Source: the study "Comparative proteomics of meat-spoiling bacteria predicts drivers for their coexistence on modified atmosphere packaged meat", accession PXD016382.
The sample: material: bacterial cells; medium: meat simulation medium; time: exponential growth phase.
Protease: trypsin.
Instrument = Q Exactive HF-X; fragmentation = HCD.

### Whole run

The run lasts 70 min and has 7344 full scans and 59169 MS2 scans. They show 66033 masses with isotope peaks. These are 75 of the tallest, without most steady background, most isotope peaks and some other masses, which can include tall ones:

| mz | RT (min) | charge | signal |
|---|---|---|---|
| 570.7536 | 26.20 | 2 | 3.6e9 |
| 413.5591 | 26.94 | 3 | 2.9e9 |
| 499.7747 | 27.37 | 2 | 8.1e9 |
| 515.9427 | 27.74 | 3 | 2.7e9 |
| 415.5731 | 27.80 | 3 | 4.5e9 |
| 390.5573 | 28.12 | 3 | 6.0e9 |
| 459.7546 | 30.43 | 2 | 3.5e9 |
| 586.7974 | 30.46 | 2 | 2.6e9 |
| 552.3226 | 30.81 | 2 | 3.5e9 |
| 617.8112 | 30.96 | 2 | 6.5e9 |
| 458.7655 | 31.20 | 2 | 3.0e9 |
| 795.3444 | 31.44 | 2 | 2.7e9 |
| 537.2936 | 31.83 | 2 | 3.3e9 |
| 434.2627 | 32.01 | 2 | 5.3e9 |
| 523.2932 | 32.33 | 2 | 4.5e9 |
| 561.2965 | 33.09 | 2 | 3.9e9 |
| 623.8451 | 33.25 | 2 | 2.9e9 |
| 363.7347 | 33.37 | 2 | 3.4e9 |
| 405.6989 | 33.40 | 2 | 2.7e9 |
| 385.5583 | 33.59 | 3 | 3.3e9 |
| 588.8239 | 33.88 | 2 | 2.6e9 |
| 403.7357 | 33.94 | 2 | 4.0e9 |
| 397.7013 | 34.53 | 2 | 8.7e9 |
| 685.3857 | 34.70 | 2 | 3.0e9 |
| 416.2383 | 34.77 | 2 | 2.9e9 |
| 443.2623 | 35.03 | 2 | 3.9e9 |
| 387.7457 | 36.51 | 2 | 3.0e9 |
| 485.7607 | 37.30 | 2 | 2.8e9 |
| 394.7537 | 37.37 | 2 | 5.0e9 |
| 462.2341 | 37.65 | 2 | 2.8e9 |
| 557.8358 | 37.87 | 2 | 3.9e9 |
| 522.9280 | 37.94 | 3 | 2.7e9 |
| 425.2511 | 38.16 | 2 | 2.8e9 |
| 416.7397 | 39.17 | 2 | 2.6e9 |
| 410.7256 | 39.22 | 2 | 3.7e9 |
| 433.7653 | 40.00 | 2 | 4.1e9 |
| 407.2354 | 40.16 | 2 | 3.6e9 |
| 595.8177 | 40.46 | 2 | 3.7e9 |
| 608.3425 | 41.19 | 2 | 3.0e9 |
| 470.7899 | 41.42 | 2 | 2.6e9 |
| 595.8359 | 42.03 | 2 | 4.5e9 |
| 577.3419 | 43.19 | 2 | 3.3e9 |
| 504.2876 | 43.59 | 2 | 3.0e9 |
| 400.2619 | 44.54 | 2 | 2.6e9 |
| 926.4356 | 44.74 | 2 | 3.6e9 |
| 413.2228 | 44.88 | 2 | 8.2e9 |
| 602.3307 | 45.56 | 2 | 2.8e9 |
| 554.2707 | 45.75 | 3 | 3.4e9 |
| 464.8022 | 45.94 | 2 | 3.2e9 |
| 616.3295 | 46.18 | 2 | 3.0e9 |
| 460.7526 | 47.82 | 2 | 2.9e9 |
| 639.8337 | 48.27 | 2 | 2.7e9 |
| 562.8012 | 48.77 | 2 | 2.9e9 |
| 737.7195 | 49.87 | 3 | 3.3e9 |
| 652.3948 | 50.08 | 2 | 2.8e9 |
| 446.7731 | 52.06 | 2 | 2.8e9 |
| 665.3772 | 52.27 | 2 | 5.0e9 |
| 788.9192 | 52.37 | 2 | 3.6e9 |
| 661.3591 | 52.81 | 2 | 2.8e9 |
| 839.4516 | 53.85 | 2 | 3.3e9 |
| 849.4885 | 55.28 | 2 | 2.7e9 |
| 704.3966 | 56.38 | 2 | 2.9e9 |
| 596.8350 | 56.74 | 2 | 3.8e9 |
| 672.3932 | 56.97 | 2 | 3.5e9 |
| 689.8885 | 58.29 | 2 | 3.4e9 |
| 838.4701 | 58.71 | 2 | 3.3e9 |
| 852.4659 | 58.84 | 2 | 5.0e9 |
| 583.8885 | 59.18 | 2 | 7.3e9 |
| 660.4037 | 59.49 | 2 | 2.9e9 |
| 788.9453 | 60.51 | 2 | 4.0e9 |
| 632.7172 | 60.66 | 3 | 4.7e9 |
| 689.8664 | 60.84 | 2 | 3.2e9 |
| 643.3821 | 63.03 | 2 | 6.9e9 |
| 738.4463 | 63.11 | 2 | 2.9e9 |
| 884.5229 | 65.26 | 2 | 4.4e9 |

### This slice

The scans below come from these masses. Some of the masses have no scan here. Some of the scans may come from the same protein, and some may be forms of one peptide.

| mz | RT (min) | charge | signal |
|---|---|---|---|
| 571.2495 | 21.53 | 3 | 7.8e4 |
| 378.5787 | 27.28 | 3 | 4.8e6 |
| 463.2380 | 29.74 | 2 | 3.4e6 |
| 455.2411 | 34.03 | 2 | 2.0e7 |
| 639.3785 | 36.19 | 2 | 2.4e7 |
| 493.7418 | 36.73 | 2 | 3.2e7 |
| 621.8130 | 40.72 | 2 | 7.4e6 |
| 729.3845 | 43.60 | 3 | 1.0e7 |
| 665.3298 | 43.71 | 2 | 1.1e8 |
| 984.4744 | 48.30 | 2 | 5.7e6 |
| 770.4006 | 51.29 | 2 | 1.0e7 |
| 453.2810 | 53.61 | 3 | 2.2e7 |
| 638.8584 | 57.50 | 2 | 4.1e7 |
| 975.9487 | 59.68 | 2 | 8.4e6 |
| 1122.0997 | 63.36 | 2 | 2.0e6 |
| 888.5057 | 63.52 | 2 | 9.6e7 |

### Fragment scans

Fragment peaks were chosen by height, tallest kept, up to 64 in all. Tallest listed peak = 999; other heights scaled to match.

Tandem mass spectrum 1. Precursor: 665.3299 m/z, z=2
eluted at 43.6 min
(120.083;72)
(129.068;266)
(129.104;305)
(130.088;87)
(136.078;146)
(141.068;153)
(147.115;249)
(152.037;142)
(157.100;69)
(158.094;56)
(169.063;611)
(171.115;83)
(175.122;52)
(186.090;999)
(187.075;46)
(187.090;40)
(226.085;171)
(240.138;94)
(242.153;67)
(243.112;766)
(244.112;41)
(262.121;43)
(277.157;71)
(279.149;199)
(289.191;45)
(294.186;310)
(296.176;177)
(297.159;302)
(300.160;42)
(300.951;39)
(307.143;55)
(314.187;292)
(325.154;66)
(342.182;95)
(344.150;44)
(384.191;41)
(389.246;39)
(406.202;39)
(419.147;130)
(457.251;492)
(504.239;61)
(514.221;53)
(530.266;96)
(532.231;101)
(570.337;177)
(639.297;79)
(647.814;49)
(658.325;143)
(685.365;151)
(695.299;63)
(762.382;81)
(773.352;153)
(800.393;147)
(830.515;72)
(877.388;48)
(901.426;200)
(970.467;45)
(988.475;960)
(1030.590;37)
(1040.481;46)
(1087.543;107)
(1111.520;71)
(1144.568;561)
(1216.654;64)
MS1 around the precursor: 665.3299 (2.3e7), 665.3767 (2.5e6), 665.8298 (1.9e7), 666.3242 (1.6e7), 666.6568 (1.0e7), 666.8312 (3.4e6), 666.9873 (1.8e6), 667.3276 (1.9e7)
Proposed sequence: GQGVSTDDIYFK
Chance of being right: 99%
Protein: Glycine--tRNA ligase beta subunit (glyS, A0A1D2LCX4)
Peak identities:
120.08 → immonium F
129.10 → y(1)-H2O
130.09 → y(1)-NH3
136.08 → immonium Y
147.12 → y(1)
157.10 → internal GV
158.09 → a(2)
169.06 → b(2)-NH3
186.09 → b(2)
226.09 → b(3)-NH3
243.11 → b(3)
277.16 → y(2)-NH3
294.19 → y(2)
314.19 → a(4)
325.15 → b(4)-NH3
342.18 → b(4)
344.15 → internal DDI
419.15 → internal STDD
457.25 → y(3)
530.27 → b(6)
570.34 → y(4)
685.37 → y(5)
800.39 → y(6)
970.47 → y(8)-H2O
988.48 → y(8)
1087.54 → y(9)
1144.57 → y(10)
Probably co-isolated: KGFAEASAYDAIDGAPEER (3+), giving y(1) 175.12, y(6) 658.33, y(7) 773.35, b(10) 1040.48, b(11) 1111.52

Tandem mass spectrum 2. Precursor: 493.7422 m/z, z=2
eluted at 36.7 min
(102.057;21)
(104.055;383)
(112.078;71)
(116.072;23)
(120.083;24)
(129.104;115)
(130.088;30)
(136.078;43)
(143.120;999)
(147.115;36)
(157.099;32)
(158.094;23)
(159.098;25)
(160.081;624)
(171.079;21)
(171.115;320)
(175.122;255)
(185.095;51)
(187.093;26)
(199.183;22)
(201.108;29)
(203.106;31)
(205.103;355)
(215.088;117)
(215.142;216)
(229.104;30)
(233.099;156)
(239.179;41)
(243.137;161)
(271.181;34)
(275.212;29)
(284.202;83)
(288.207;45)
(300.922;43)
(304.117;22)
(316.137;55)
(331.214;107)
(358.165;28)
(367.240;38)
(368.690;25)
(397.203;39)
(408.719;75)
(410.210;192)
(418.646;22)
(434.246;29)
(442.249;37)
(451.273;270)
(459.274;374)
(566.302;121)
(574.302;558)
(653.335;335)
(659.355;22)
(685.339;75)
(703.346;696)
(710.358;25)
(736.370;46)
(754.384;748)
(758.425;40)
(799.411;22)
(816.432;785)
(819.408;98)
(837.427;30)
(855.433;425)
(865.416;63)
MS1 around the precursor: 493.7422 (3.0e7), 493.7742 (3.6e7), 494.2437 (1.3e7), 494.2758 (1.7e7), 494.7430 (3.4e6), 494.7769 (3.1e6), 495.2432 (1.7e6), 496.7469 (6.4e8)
Proposed sequence: MTTSDYLR
Chance of being right: 99%
Protein: Methionyl-tRNA formyltransferase (fmt, A0A1D2JXB8)
Peak identities:
104.06 → immonium M
136.08 → immonium Y
158.09 → y(1)-NH3
175.12 → y(1)
205.10 → a(2)
215.09 → b(2)-H2O
233.10 → b(2)
271.18 → y(2)-NH3
288.21 → y(2)
304.12 → internal TSD
316.14 → b(3)-H2O
368.69 → y(6)-H2O^2
434.25 → y(3)-NH3
451.27 → y(3)
566.30 → y(4)
653.34 → y(5)
736.37 → y(6)-H2O
754.38 → y(6)
837.43 → y(7)-H2O
855.43 → y(7)

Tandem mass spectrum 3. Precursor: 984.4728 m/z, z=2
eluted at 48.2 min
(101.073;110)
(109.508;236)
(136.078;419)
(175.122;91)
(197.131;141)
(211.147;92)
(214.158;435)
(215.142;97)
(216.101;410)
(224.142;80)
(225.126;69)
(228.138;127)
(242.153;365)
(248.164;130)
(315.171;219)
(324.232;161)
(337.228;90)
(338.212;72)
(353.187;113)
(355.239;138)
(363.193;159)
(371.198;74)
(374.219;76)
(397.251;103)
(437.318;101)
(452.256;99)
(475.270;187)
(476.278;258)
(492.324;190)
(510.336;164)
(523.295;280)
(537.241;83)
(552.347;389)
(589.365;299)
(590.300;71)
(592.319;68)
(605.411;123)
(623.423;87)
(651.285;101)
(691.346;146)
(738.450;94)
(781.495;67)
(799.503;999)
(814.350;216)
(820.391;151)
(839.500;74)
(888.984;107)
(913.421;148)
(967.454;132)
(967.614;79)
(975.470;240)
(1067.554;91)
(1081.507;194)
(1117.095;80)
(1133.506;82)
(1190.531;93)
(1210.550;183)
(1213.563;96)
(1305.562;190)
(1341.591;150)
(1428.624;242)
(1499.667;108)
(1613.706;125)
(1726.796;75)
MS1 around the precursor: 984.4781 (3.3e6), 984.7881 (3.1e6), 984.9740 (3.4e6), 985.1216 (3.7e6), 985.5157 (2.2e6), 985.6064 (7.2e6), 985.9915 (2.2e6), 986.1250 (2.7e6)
Proposed sequence: QILNASMENFETDTAQR
Chance of being right: 99%
Protein: Primosomal protein DnaI (CNY62_08840, A0A1D2JZY9)
Peak identities:
101.07 → a(1)
175.12 → y(1)
214.16 → a(2)
224.14 → b(2)-H2O
225.13 → b(2)-NH3
242.15 → b(2)
337.23 → b(3)-H2O
338.21 → b(3)-NH3
355.24 → b(3)
374.22 → y(3)
452.26 → b(4)-NH3
475.27 → y(4)
523.30 → b(5)-NH3
590.30 → y(5)
691.35 → y(6)
820.39 → y(7)
967.45 → y(8)
975.47 → prec-H2O^2
1081.51 → y(9)
1210.55 → y(10)
1341.59 → y(11)
1428.62 → y(12)
1499.67 → y(13)
1613.71 → y(14)
1726.80 → y(15)

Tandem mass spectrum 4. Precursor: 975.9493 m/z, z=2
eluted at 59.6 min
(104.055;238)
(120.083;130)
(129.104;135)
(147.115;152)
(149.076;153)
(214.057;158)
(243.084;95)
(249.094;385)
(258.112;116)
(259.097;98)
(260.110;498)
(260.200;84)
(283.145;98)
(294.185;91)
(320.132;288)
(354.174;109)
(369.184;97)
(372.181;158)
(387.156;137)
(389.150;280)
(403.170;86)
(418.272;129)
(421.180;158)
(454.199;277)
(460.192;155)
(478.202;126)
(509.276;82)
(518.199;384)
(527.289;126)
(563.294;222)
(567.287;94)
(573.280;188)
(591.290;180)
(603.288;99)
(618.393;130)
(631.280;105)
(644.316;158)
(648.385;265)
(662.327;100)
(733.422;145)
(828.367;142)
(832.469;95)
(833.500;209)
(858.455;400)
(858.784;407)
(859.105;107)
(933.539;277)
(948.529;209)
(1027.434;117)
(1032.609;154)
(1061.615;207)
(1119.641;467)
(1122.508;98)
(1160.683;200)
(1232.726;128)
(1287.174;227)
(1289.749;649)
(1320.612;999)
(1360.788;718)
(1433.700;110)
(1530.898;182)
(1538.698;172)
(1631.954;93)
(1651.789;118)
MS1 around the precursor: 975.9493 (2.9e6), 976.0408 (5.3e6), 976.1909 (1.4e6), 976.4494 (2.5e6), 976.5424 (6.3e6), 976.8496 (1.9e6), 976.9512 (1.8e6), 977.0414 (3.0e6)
Proposed sequence: MQEELPTFFSSNMDFK
Chance of being right: 99%
Protein: Primosomal protein DnaI (CNY62_08840, A0A1D2JZY9)
Peak identities:
104.06 → immonium M
120.08 → immonium F
129.10 → y(1)-H2O
147.12 → y(1)
243.08 → b(2)-NH3
260.11 → b(2)
294.19 → y(2)
354.17 → internal EEL-H2O
372.18 → internal EEL
387.16 → internal QEE
389.15 → b(3)
518.20 → b(4)
603.29 → a(5)
631.28 → b(5)
828.37 → y(7)
1122.51 → y(9)
1320.61 → y(11)
1433.70 → y(12)
Probably co-isolated: TM[+15.9949]ATGIAGLSVTVDSLSAIK (2+), giving b(2) 249.09, y(2) 260.20, b(3) 320.13, y(4) 418.27, b(4) 421.18, b(5) 478.20, b(6) 591.29, y(6) 618.39, b(7) 662.33, y(7) 733.42, y(9) 933.54, y(10) 1032.61, y(11) 1119.64, y(12) 1232.73, y(13) 1289.75, y(14) 1360.79, y(16) 1530.90, y(17) 1631.95

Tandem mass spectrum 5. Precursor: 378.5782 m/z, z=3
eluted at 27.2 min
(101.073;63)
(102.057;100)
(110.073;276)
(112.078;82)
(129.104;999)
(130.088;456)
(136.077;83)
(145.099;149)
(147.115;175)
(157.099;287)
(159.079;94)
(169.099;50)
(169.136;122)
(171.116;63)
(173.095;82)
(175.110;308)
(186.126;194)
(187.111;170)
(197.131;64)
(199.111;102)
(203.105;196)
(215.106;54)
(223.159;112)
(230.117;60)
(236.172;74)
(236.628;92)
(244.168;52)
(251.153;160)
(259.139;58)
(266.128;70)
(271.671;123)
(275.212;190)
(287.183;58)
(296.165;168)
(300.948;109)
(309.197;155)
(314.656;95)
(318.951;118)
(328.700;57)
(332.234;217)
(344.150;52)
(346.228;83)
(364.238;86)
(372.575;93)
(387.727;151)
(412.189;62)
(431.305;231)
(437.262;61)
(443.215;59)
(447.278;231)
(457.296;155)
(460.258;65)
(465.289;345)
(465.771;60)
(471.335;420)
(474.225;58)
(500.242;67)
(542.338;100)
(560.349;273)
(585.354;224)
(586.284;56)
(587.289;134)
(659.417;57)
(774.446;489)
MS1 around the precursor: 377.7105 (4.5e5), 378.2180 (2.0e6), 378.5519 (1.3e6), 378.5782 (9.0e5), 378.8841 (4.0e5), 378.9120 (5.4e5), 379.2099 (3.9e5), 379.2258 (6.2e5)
Proposed sequence: HILTPTPVKK
Chance of being right: 99%
Protein: Methionyl-tRNA formyltransferase (fmt, A0A1D2JXB8)
Peak identities:
110.07 → immonium H
129.10 → y(1)-H2O
130.09 → y(1)-NH3
147.12 → y(1)
223.16 → a(2)
236.17 → y(4)^2
251.15 → b(2)
275.21 → y(2)
296.17 → internal PTP
346.23 → b(3)-H2O
364.24 → b(3)
372.58 → prec-H2O^3
447.28 → b(4)-H2O
465.29 → b(4)
471.34 → y(4)

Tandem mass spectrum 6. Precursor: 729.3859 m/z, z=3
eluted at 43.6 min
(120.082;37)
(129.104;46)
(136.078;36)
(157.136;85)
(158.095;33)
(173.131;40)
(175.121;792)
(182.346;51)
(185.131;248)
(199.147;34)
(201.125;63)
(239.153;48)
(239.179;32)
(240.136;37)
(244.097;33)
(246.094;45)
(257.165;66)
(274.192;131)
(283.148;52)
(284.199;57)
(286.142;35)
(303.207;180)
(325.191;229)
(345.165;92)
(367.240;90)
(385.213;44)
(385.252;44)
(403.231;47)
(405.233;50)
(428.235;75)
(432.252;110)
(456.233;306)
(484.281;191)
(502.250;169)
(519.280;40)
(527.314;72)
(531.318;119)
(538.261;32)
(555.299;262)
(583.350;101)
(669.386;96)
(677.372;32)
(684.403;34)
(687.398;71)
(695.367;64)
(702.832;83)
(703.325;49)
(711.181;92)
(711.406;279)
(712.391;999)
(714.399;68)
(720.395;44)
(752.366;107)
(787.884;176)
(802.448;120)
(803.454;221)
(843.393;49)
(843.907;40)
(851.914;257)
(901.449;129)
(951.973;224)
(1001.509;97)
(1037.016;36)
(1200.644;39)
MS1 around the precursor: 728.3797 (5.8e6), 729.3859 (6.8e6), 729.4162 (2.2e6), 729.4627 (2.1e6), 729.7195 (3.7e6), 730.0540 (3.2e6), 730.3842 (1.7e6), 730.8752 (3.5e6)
Proposed sequence: LAVTVQAVAESQADREDEVR
Chance of being right: 99%
Protein: Glycine--tRNA ligase beta subunit (glyS, A0A1D2LCX4)
Peak identities:
157.14 → a(2)
158.10 → y(1)-NH3
175.12 → y(1)
185.13 → b(2)
257.17 → y(2)-NH3
274.19 → y(2)
284.20 → b(3)
367.24 → b(4)-H2O
385.25 → b(4)
702.83 → y(12)^2
752.37 → y(13)^2
787.88 → y(14)^2
851.91 → y(15)^2
901.45 → y(16)^2
951.97 → y(17)^2
1001.51 → y(18)^2

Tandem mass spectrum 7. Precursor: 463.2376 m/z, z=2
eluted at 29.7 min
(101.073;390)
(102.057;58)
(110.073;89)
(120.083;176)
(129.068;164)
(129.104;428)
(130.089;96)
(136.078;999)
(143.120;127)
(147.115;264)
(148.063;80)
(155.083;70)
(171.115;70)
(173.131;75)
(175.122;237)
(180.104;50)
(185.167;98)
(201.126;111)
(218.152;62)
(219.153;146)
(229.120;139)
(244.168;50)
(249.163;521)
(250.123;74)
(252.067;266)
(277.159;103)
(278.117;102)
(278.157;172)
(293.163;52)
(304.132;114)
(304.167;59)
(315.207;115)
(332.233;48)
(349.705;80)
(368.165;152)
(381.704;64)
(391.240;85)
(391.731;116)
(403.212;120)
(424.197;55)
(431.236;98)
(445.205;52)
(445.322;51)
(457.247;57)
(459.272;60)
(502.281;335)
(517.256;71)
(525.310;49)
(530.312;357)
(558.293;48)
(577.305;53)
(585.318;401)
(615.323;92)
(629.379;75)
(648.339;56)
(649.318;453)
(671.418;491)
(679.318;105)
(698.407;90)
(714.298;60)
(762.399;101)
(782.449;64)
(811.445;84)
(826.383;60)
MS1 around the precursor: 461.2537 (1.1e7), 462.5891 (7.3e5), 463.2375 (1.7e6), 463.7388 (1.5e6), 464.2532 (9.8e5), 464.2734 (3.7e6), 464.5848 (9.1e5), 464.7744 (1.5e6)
Proposed sequence: YLM[+15.9949]VNNR
Chance of being right: 98%
Protein: Primosomal protein DnaI (CNY62_08840, A0A1D2JZY9)
Peak identities:
136.08 → immonium Y
175.12 → y(1)
249.16 → a(2)
277.16 → b(2)
349.71 → y(6)-CH4SO^2
381.70 → y(6)^2
403.21 → y(3)
424.20 → b(3)
431.24 → prec-CH4SO^2
502.28 → y(4)
585.32 → y(5)-CH4SO
649.32 → y(5)
698.41 → y(6)-CH4SO
762.40 → y(6)

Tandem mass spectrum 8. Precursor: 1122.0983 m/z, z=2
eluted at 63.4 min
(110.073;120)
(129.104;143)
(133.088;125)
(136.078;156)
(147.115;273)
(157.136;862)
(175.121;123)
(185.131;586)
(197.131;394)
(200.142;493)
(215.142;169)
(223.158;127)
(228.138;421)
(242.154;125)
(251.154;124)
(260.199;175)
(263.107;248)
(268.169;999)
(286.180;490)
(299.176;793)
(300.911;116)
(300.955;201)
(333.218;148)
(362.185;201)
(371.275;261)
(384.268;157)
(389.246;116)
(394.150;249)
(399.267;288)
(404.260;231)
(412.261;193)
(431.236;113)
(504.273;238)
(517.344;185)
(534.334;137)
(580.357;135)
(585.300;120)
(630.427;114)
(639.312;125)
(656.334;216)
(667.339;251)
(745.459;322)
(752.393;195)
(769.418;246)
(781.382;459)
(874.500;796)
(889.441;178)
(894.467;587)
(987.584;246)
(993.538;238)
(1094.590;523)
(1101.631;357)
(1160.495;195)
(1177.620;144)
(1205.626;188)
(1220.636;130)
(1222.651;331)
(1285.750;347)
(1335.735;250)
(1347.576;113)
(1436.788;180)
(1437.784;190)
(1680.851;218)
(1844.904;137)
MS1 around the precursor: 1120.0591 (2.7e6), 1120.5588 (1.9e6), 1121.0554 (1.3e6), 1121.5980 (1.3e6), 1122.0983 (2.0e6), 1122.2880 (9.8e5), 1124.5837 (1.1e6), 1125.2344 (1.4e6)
Proposed sequence: LTALYDETLQTVLNYDEIK selected as M+1
Chance of being right: 99%
Protein: Primosomal protein DnaI (CNY62_08840, A0A1D2JZY9)
Peak identities:
129.10 → y(1)-H2O
136.08 → immonium Y
147.12 → y(1)
197.13 → b(2)-H2O
215.14 → b(2)
260.20 → y(2)
268.17 → b(3)-H2O
286.18 → b(3)
389.25 → y(3)
399.27 → b(4)
504.27 → y(4)
667.34 → y(5)
781.38 → y(6)
889.44 → b(8)-H2O
894.47 → y(7)
993.54 → y(8)
1094.59 → y(9)
1205.63 → y(10)-NH3
1222.65 → y(10)
1335.74 → y(11)
1436.79 → y(12)
1437.78 → y(12)+i
1680.85 → y(14)

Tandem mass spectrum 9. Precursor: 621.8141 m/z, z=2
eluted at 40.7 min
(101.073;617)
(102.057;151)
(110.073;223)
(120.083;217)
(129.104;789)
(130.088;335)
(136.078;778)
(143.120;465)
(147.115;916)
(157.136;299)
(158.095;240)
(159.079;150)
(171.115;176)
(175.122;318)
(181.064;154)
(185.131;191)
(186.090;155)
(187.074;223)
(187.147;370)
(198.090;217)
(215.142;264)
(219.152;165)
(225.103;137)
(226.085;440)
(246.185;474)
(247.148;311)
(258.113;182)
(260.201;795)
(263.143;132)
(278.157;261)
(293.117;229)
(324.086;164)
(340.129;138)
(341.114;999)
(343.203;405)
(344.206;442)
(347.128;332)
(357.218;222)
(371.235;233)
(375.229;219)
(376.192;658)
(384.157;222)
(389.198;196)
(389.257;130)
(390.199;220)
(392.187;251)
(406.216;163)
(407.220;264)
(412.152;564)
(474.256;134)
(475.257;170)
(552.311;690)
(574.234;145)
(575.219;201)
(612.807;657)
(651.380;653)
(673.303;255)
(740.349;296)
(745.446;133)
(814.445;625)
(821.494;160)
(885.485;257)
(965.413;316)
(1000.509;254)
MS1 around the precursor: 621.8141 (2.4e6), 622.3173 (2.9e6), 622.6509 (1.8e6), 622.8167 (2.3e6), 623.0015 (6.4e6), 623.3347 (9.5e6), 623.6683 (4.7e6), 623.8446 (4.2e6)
Proposed sequence: QNDAYVYEIK
Chance of being right: 99%
Protein: Lipoprotein (CNY62_09965, A0A1D2LFS4)
Peak identities:
101.07 → a(1)
102.06 → immonium E
129.10 → y(1)-H2O
130.09 → y(1)-NH3
136.08 → immonium Y
147.12 → y(1)
159.08 → internal DA-CO
187.07 → internal DA
225.10 → b(2)-H2O
226.09 → b(2)-NH3
260.20 → y(2)
263.14 → internal YV
293.12 → internal YE
340.13 → b(3)-H2O
341.11 → b(3)-NH3
371.24 → y(3)-H2O
392.19 → internal VYE
412.15 → b(4)-NH3
552.31 → y(4)
574.23 → b(5)-H2O
575.22 → b(5)-NH3
612.81 → prec-H2O^2
651.38 → y(5)
673.30 → b(6)-H2O
814.45 → y(6)
885.49 → y(7)
965.41 → b(8)-H2O
1000.51 → y(8)

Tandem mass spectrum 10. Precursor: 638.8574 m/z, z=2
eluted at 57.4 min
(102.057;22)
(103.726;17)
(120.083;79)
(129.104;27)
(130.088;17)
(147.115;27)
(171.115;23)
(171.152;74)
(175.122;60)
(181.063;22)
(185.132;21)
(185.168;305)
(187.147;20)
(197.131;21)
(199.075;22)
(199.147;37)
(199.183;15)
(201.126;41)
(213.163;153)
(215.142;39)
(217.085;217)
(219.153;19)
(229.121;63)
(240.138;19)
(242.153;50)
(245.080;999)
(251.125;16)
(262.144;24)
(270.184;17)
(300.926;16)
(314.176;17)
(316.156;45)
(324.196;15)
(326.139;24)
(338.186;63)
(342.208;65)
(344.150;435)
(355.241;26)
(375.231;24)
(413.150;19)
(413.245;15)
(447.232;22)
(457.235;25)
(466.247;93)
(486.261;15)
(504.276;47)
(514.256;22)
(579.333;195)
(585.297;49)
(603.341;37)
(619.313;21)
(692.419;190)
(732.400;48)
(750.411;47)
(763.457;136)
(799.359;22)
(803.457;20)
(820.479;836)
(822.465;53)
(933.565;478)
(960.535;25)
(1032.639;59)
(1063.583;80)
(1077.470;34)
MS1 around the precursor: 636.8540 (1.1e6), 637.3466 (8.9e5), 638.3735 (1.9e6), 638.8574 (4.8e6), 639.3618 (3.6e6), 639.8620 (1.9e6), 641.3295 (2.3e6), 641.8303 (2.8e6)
Proposed sequence: DEVLGAILQYR
Chance of being right: 99%
Protein: Primosomal protein DnaI (CNY62_08840, A0A1D2JZY9)
Peak identities:
102.06 → immonium E
171.12 → internal LG
175.12 → y(1)
185.13 → internal AI
185.17 → internal VL-CO
201.13 → internal EV-CO
213.16 → internal VL
217.09 → a(2)
229.12 → internal EV
242.15 → internal LQ
245.08 → b(2)
270.18 → internal VLG
316.16 → a(3)
324.20 → internal EVL-H2O
326.14 → b(3)-H2O
338.19 → y(2)
342.21 → internal EVL
344.15 → b(3)
355.24 → internal ILQ
457.24 → b(4)
466.25 → y(3)
486.26 → a(5)
514.26 → b(5)
579.33 → y(4)
585.30 → b(6)
692.42 → y(5)
763.46 → y(6)
803.46 → y(7)-NH3
820.48 → y(7)
933.57 → y(8)
1032.64 → y(9)

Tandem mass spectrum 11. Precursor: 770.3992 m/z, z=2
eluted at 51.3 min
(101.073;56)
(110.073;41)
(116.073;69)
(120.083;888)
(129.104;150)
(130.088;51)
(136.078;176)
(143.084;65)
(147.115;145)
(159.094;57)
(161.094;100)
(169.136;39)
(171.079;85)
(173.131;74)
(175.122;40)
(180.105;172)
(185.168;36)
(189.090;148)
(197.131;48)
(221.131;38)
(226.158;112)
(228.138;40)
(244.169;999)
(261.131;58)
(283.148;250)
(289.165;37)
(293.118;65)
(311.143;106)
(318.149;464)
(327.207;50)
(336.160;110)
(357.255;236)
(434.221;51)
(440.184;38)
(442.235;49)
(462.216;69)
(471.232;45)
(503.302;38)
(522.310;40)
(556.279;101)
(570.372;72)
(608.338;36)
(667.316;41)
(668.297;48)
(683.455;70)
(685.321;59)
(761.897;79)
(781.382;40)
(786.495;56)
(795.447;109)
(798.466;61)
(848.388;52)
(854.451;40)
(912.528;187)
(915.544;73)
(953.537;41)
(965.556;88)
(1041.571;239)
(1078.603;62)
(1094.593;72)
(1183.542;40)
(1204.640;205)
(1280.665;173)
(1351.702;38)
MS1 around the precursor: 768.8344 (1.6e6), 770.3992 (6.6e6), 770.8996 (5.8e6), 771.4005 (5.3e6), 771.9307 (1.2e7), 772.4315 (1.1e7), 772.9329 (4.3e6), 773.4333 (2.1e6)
Proposed sequence: STFYENDLNVIPK
Chance of being right: 99%
Protein: Lipoprotein (CNY62_09965, A0A1D2LFS4)
Peak identities:
120.08 → immonium F
129.10 → y(1)-H2O
130.09 → y(1)-NH3
136.08 → immonium Y
147.12 → y(1)
161.09 → a(2)
171.08 → b(2)-H2O
189.09 → b(2)
226.16 → y(2)-H2O
228.14 → internal LN
244.17 → y(2)
283.15 → internal FY-CO
293.12 → internal YE
311.14 → internal FY
318.15 → b(3)-H2O
327.21 → internal LNV
336.16 → b(3)
357.26 → y(3)
442.24 → internal DLNV
570.37 → y(5)
683.46 → y(6)
912.53 → y(8)
1041.57 → y(9)
1183.54 → b(10)
1204.64 → y(10)
1351.70 → y(11)

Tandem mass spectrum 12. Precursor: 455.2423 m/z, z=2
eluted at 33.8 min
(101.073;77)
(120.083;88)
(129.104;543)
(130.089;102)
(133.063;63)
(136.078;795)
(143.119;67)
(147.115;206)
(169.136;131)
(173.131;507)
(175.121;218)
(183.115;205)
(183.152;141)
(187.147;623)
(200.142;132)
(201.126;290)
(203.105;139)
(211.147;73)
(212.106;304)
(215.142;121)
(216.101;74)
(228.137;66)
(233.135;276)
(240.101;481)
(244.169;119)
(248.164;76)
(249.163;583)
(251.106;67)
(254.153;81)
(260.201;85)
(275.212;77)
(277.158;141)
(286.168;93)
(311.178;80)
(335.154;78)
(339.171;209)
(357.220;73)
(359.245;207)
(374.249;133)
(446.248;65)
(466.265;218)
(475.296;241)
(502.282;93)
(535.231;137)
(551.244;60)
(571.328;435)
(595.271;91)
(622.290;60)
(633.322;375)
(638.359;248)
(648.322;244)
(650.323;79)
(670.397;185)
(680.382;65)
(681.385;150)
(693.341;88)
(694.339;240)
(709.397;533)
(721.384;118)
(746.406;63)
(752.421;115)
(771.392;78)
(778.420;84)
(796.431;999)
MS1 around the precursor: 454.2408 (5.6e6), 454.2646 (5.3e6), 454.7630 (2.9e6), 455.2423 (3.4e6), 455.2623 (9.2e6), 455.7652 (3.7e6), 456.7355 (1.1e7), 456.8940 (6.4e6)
Relative to scan 7, this peptide measures about 15.99 Da lighter. Shared peaks include that scan's b(2), y(1) and y(4). Shifted by that mass: that scan's y(5) to 633.32, y(6) to 746.41.
Proposed sequence: YLMVNNR
Chance of being right: 95%
Protein: Primosomal protein DnaI (CNY62_08840, A0A1D2JZY9)
Peak identities:
136.08 → immonium Y
175.12 → y(1)
249.16 → a(2)
277.16 → b(2)
502.28 → y(4)
633.32 → y(5)
746.41 → y(6)

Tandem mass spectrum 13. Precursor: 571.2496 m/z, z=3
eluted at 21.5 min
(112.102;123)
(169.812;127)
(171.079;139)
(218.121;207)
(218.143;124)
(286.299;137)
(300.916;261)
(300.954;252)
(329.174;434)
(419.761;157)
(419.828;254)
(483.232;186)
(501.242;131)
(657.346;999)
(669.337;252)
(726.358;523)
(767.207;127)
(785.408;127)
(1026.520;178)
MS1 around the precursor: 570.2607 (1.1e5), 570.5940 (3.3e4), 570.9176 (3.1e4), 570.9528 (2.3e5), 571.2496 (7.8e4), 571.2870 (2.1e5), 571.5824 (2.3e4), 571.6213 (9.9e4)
Proposed sequence: unknown

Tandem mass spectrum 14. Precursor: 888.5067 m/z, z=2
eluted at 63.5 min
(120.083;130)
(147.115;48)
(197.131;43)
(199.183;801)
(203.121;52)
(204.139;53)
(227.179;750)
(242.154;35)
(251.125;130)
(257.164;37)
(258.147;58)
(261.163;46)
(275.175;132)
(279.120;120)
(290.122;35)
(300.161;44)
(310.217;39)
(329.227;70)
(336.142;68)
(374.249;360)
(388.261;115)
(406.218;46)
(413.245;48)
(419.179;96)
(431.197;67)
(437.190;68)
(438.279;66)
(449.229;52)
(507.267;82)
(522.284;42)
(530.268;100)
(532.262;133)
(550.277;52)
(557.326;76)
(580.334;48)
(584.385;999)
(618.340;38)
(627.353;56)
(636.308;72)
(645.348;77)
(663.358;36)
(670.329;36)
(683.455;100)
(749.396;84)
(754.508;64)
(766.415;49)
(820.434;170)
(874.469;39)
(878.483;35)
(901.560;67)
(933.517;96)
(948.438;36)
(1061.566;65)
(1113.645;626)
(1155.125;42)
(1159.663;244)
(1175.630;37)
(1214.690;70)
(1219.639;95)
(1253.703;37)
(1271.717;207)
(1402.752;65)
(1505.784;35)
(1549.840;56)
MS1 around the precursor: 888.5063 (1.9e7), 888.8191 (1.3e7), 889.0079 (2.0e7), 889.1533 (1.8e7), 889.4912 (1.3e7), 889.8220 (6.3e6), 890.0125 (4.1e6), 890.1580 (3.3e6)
Proposed sequence: IIFMGTPDFAVPVLQK
Chance of being right: 99%
Protein: Methionyl-tRNA formyltransferase (fmt, A0A1D2JXB8)
Peak identities:
120.08 → immonium F
147.12 → y(1)
197.13 → internal VP
199.18 → a(2)
227.18 → b(2)
242.15 → internal LQ
251.13 → internal FM-CO
257.16 → y(2)-H2O
258.15 → y(2)-NH3
261.16 → internal IF
275.18 → y(2)
279.12 → internal FM
290.12 → internal MGT
310.22 → internal PVL
336.14 → internal FMG
374.25 → b(3)
388.26 → y(3)
431.20 → internal PDFA
437.19 → internal FMGT
438.28 → internal PVLQ
449.23 → internal IFMG
530.27 → internal PDFAV
557.33 → y(10)^2
584.39 → y(5)
627.35 → y(12)-H2O^2
645.35 → b(6)-H2O
663.36 → b(6)
683.46 → y(6)
766.42 → y(14)-H2O^2
901.56 → y(8)
1113.65 → y(10)
1214.69 → y(11)
1253.70 → y(12)-H2O
1271.72 → y(12)
1402.75 → y(13)
1549.84 → y(14)
Probably co-isolated: IIEGLNQVLHADQTAQIALETMAGK (3+), giving y(2) 204.14, y(4) 406.22, b(4) 413.25, y(5) 507.27, y(6) 636.31, y(7) 749.40, y(8) 820.43, y(9) 933.52

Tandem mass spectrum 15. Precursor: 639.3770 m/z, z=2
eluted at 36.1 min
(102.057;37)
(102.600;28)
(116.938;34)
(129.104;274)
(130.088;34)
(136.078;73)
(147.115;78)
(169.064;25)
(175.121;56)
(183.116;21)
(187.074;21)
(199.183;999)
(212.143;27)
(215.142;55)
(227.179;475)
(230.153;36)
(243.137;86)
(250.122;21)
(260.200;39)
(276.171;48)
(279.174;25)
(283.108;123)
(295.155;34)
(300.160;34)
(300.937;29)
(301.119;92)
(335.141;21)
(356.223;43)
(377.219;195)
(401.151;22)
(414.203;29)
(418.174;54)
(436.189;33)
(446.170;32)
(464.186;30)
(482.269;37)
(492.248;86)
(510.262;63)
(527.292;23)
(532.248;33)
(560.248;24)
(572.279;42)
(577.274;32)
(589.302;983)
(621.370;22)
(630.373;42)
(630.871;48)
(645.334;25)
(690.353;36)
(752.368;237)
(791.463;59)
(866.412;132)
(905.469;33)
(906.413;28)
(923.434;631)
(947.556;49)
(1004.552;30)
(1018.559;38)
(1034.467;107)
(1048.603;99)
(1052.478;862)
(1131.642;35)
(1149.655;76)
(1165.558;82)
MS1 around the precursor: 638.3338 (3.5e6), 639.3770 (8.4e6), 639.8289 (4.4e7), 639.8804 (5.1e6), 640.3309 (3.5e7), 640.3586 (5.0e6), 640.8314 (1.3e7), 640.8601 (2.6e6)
Proposed sequence: KTTGVSTTELLK
Chance of being right: 90%
Protein: Glycine--tRNA ligase beta subunit (glyS, A0A1D2LCX4)
Peak identities:
102.06 → immonium E
129.10 → y(1)-H2O
130.09 → y(1)-NH3
147.12 → y(1)
212.14 → b(2)-H2O
230.15 → b(2)
260.20 → y(2)
630.37 → prec-H2O^2
630.87 → prec-NH3^2
791.46 → y(7)
905.47 → b(9)
947.56 → y(9)
1018.56 → b(10)
1048.60 → y(10)
1131.64 → b(11)
1149.66 → y(11)

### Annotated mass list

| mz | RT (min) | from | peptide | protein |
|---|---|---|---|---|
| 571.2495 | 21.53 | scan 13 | unlabelled | - |
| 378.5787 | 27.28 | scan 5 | HILTPTPVKK | fmt |
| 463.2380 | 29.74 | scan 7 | YLM[+15.9949]VNNR | Primosomal protein DnaI (A0A1D2JZY9) |
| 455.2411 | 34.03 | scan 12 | YLMVNNR | Primosomal protein DnaI (A0A1D2JZY9) |
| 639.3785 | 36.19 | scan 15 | KTTGVSTTELLK | glyS |
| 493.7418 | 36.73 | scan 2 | MTTSDYLR | fmt |
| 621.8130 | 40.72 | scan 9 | QNDAYVYEIK | Lipoprotein (A0A1D2LFS4) |
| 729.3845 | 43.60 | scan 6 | LAVTVQAVAESQADREDEVR | glyS |
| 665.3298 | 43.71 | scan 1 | GQGVSTDDIYFK | glyS |
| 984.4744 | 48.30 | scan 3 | QILNASMENFETDTAQR | Primosomal protein DnaI (A0A1D2JZY9) |
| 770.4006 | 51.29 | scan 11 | STFYENDLNVIPK | Lipoprotein (A0A1D2LFS4) |
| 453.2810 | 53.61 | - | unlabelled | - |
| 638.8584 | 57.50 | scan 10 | DEVLGAILQYR | Primosomal protein DnaI (A0A1D2JZY9) |
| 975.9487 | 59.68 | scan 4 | MQEELPTFFSSNMDFK | Primosomal protein DnaI (A0A1D2JZY9) |
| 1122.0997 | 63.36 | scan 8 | LTALYDETLQTVLNYDEIK selected as M+1 | Primosomal protein DnaI (A0A1D2JZY9) |
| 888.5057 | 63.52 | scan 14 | IIFMGTPDFAVPVLQK | fmt |

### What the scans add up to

- Scans 1, 6 and 15: 3 peptides of Glycine--tRNA ligase beta subunit (glyS, A0A1D2LCX4). These scans cover residues 53-72, 96-107 and 120-131 of its 688 residues.
- Scans 2, 5 and 14: 3 peptides of Methionyl-tRNA formyltransferase (fmt, A0A1D2JXB8). These scans cover residues 4-19, 43-52 and 293-300 of its 314 residues.
- Scans 3, 4, 7, 8, 10 and 12: 5 peptides of Primosomal protein DnaI (CNY62_08840, A0A1D2JZY9). These scans cover residues 18-36, 120-136, 239-265 and 270-276 of its 307 residues.
- Scans 9 and 11: 2 peptides of Lipoprotein (CNY62_09965, A0A1D2LFS4). These scans cover residues 115-137 of its 182 residues.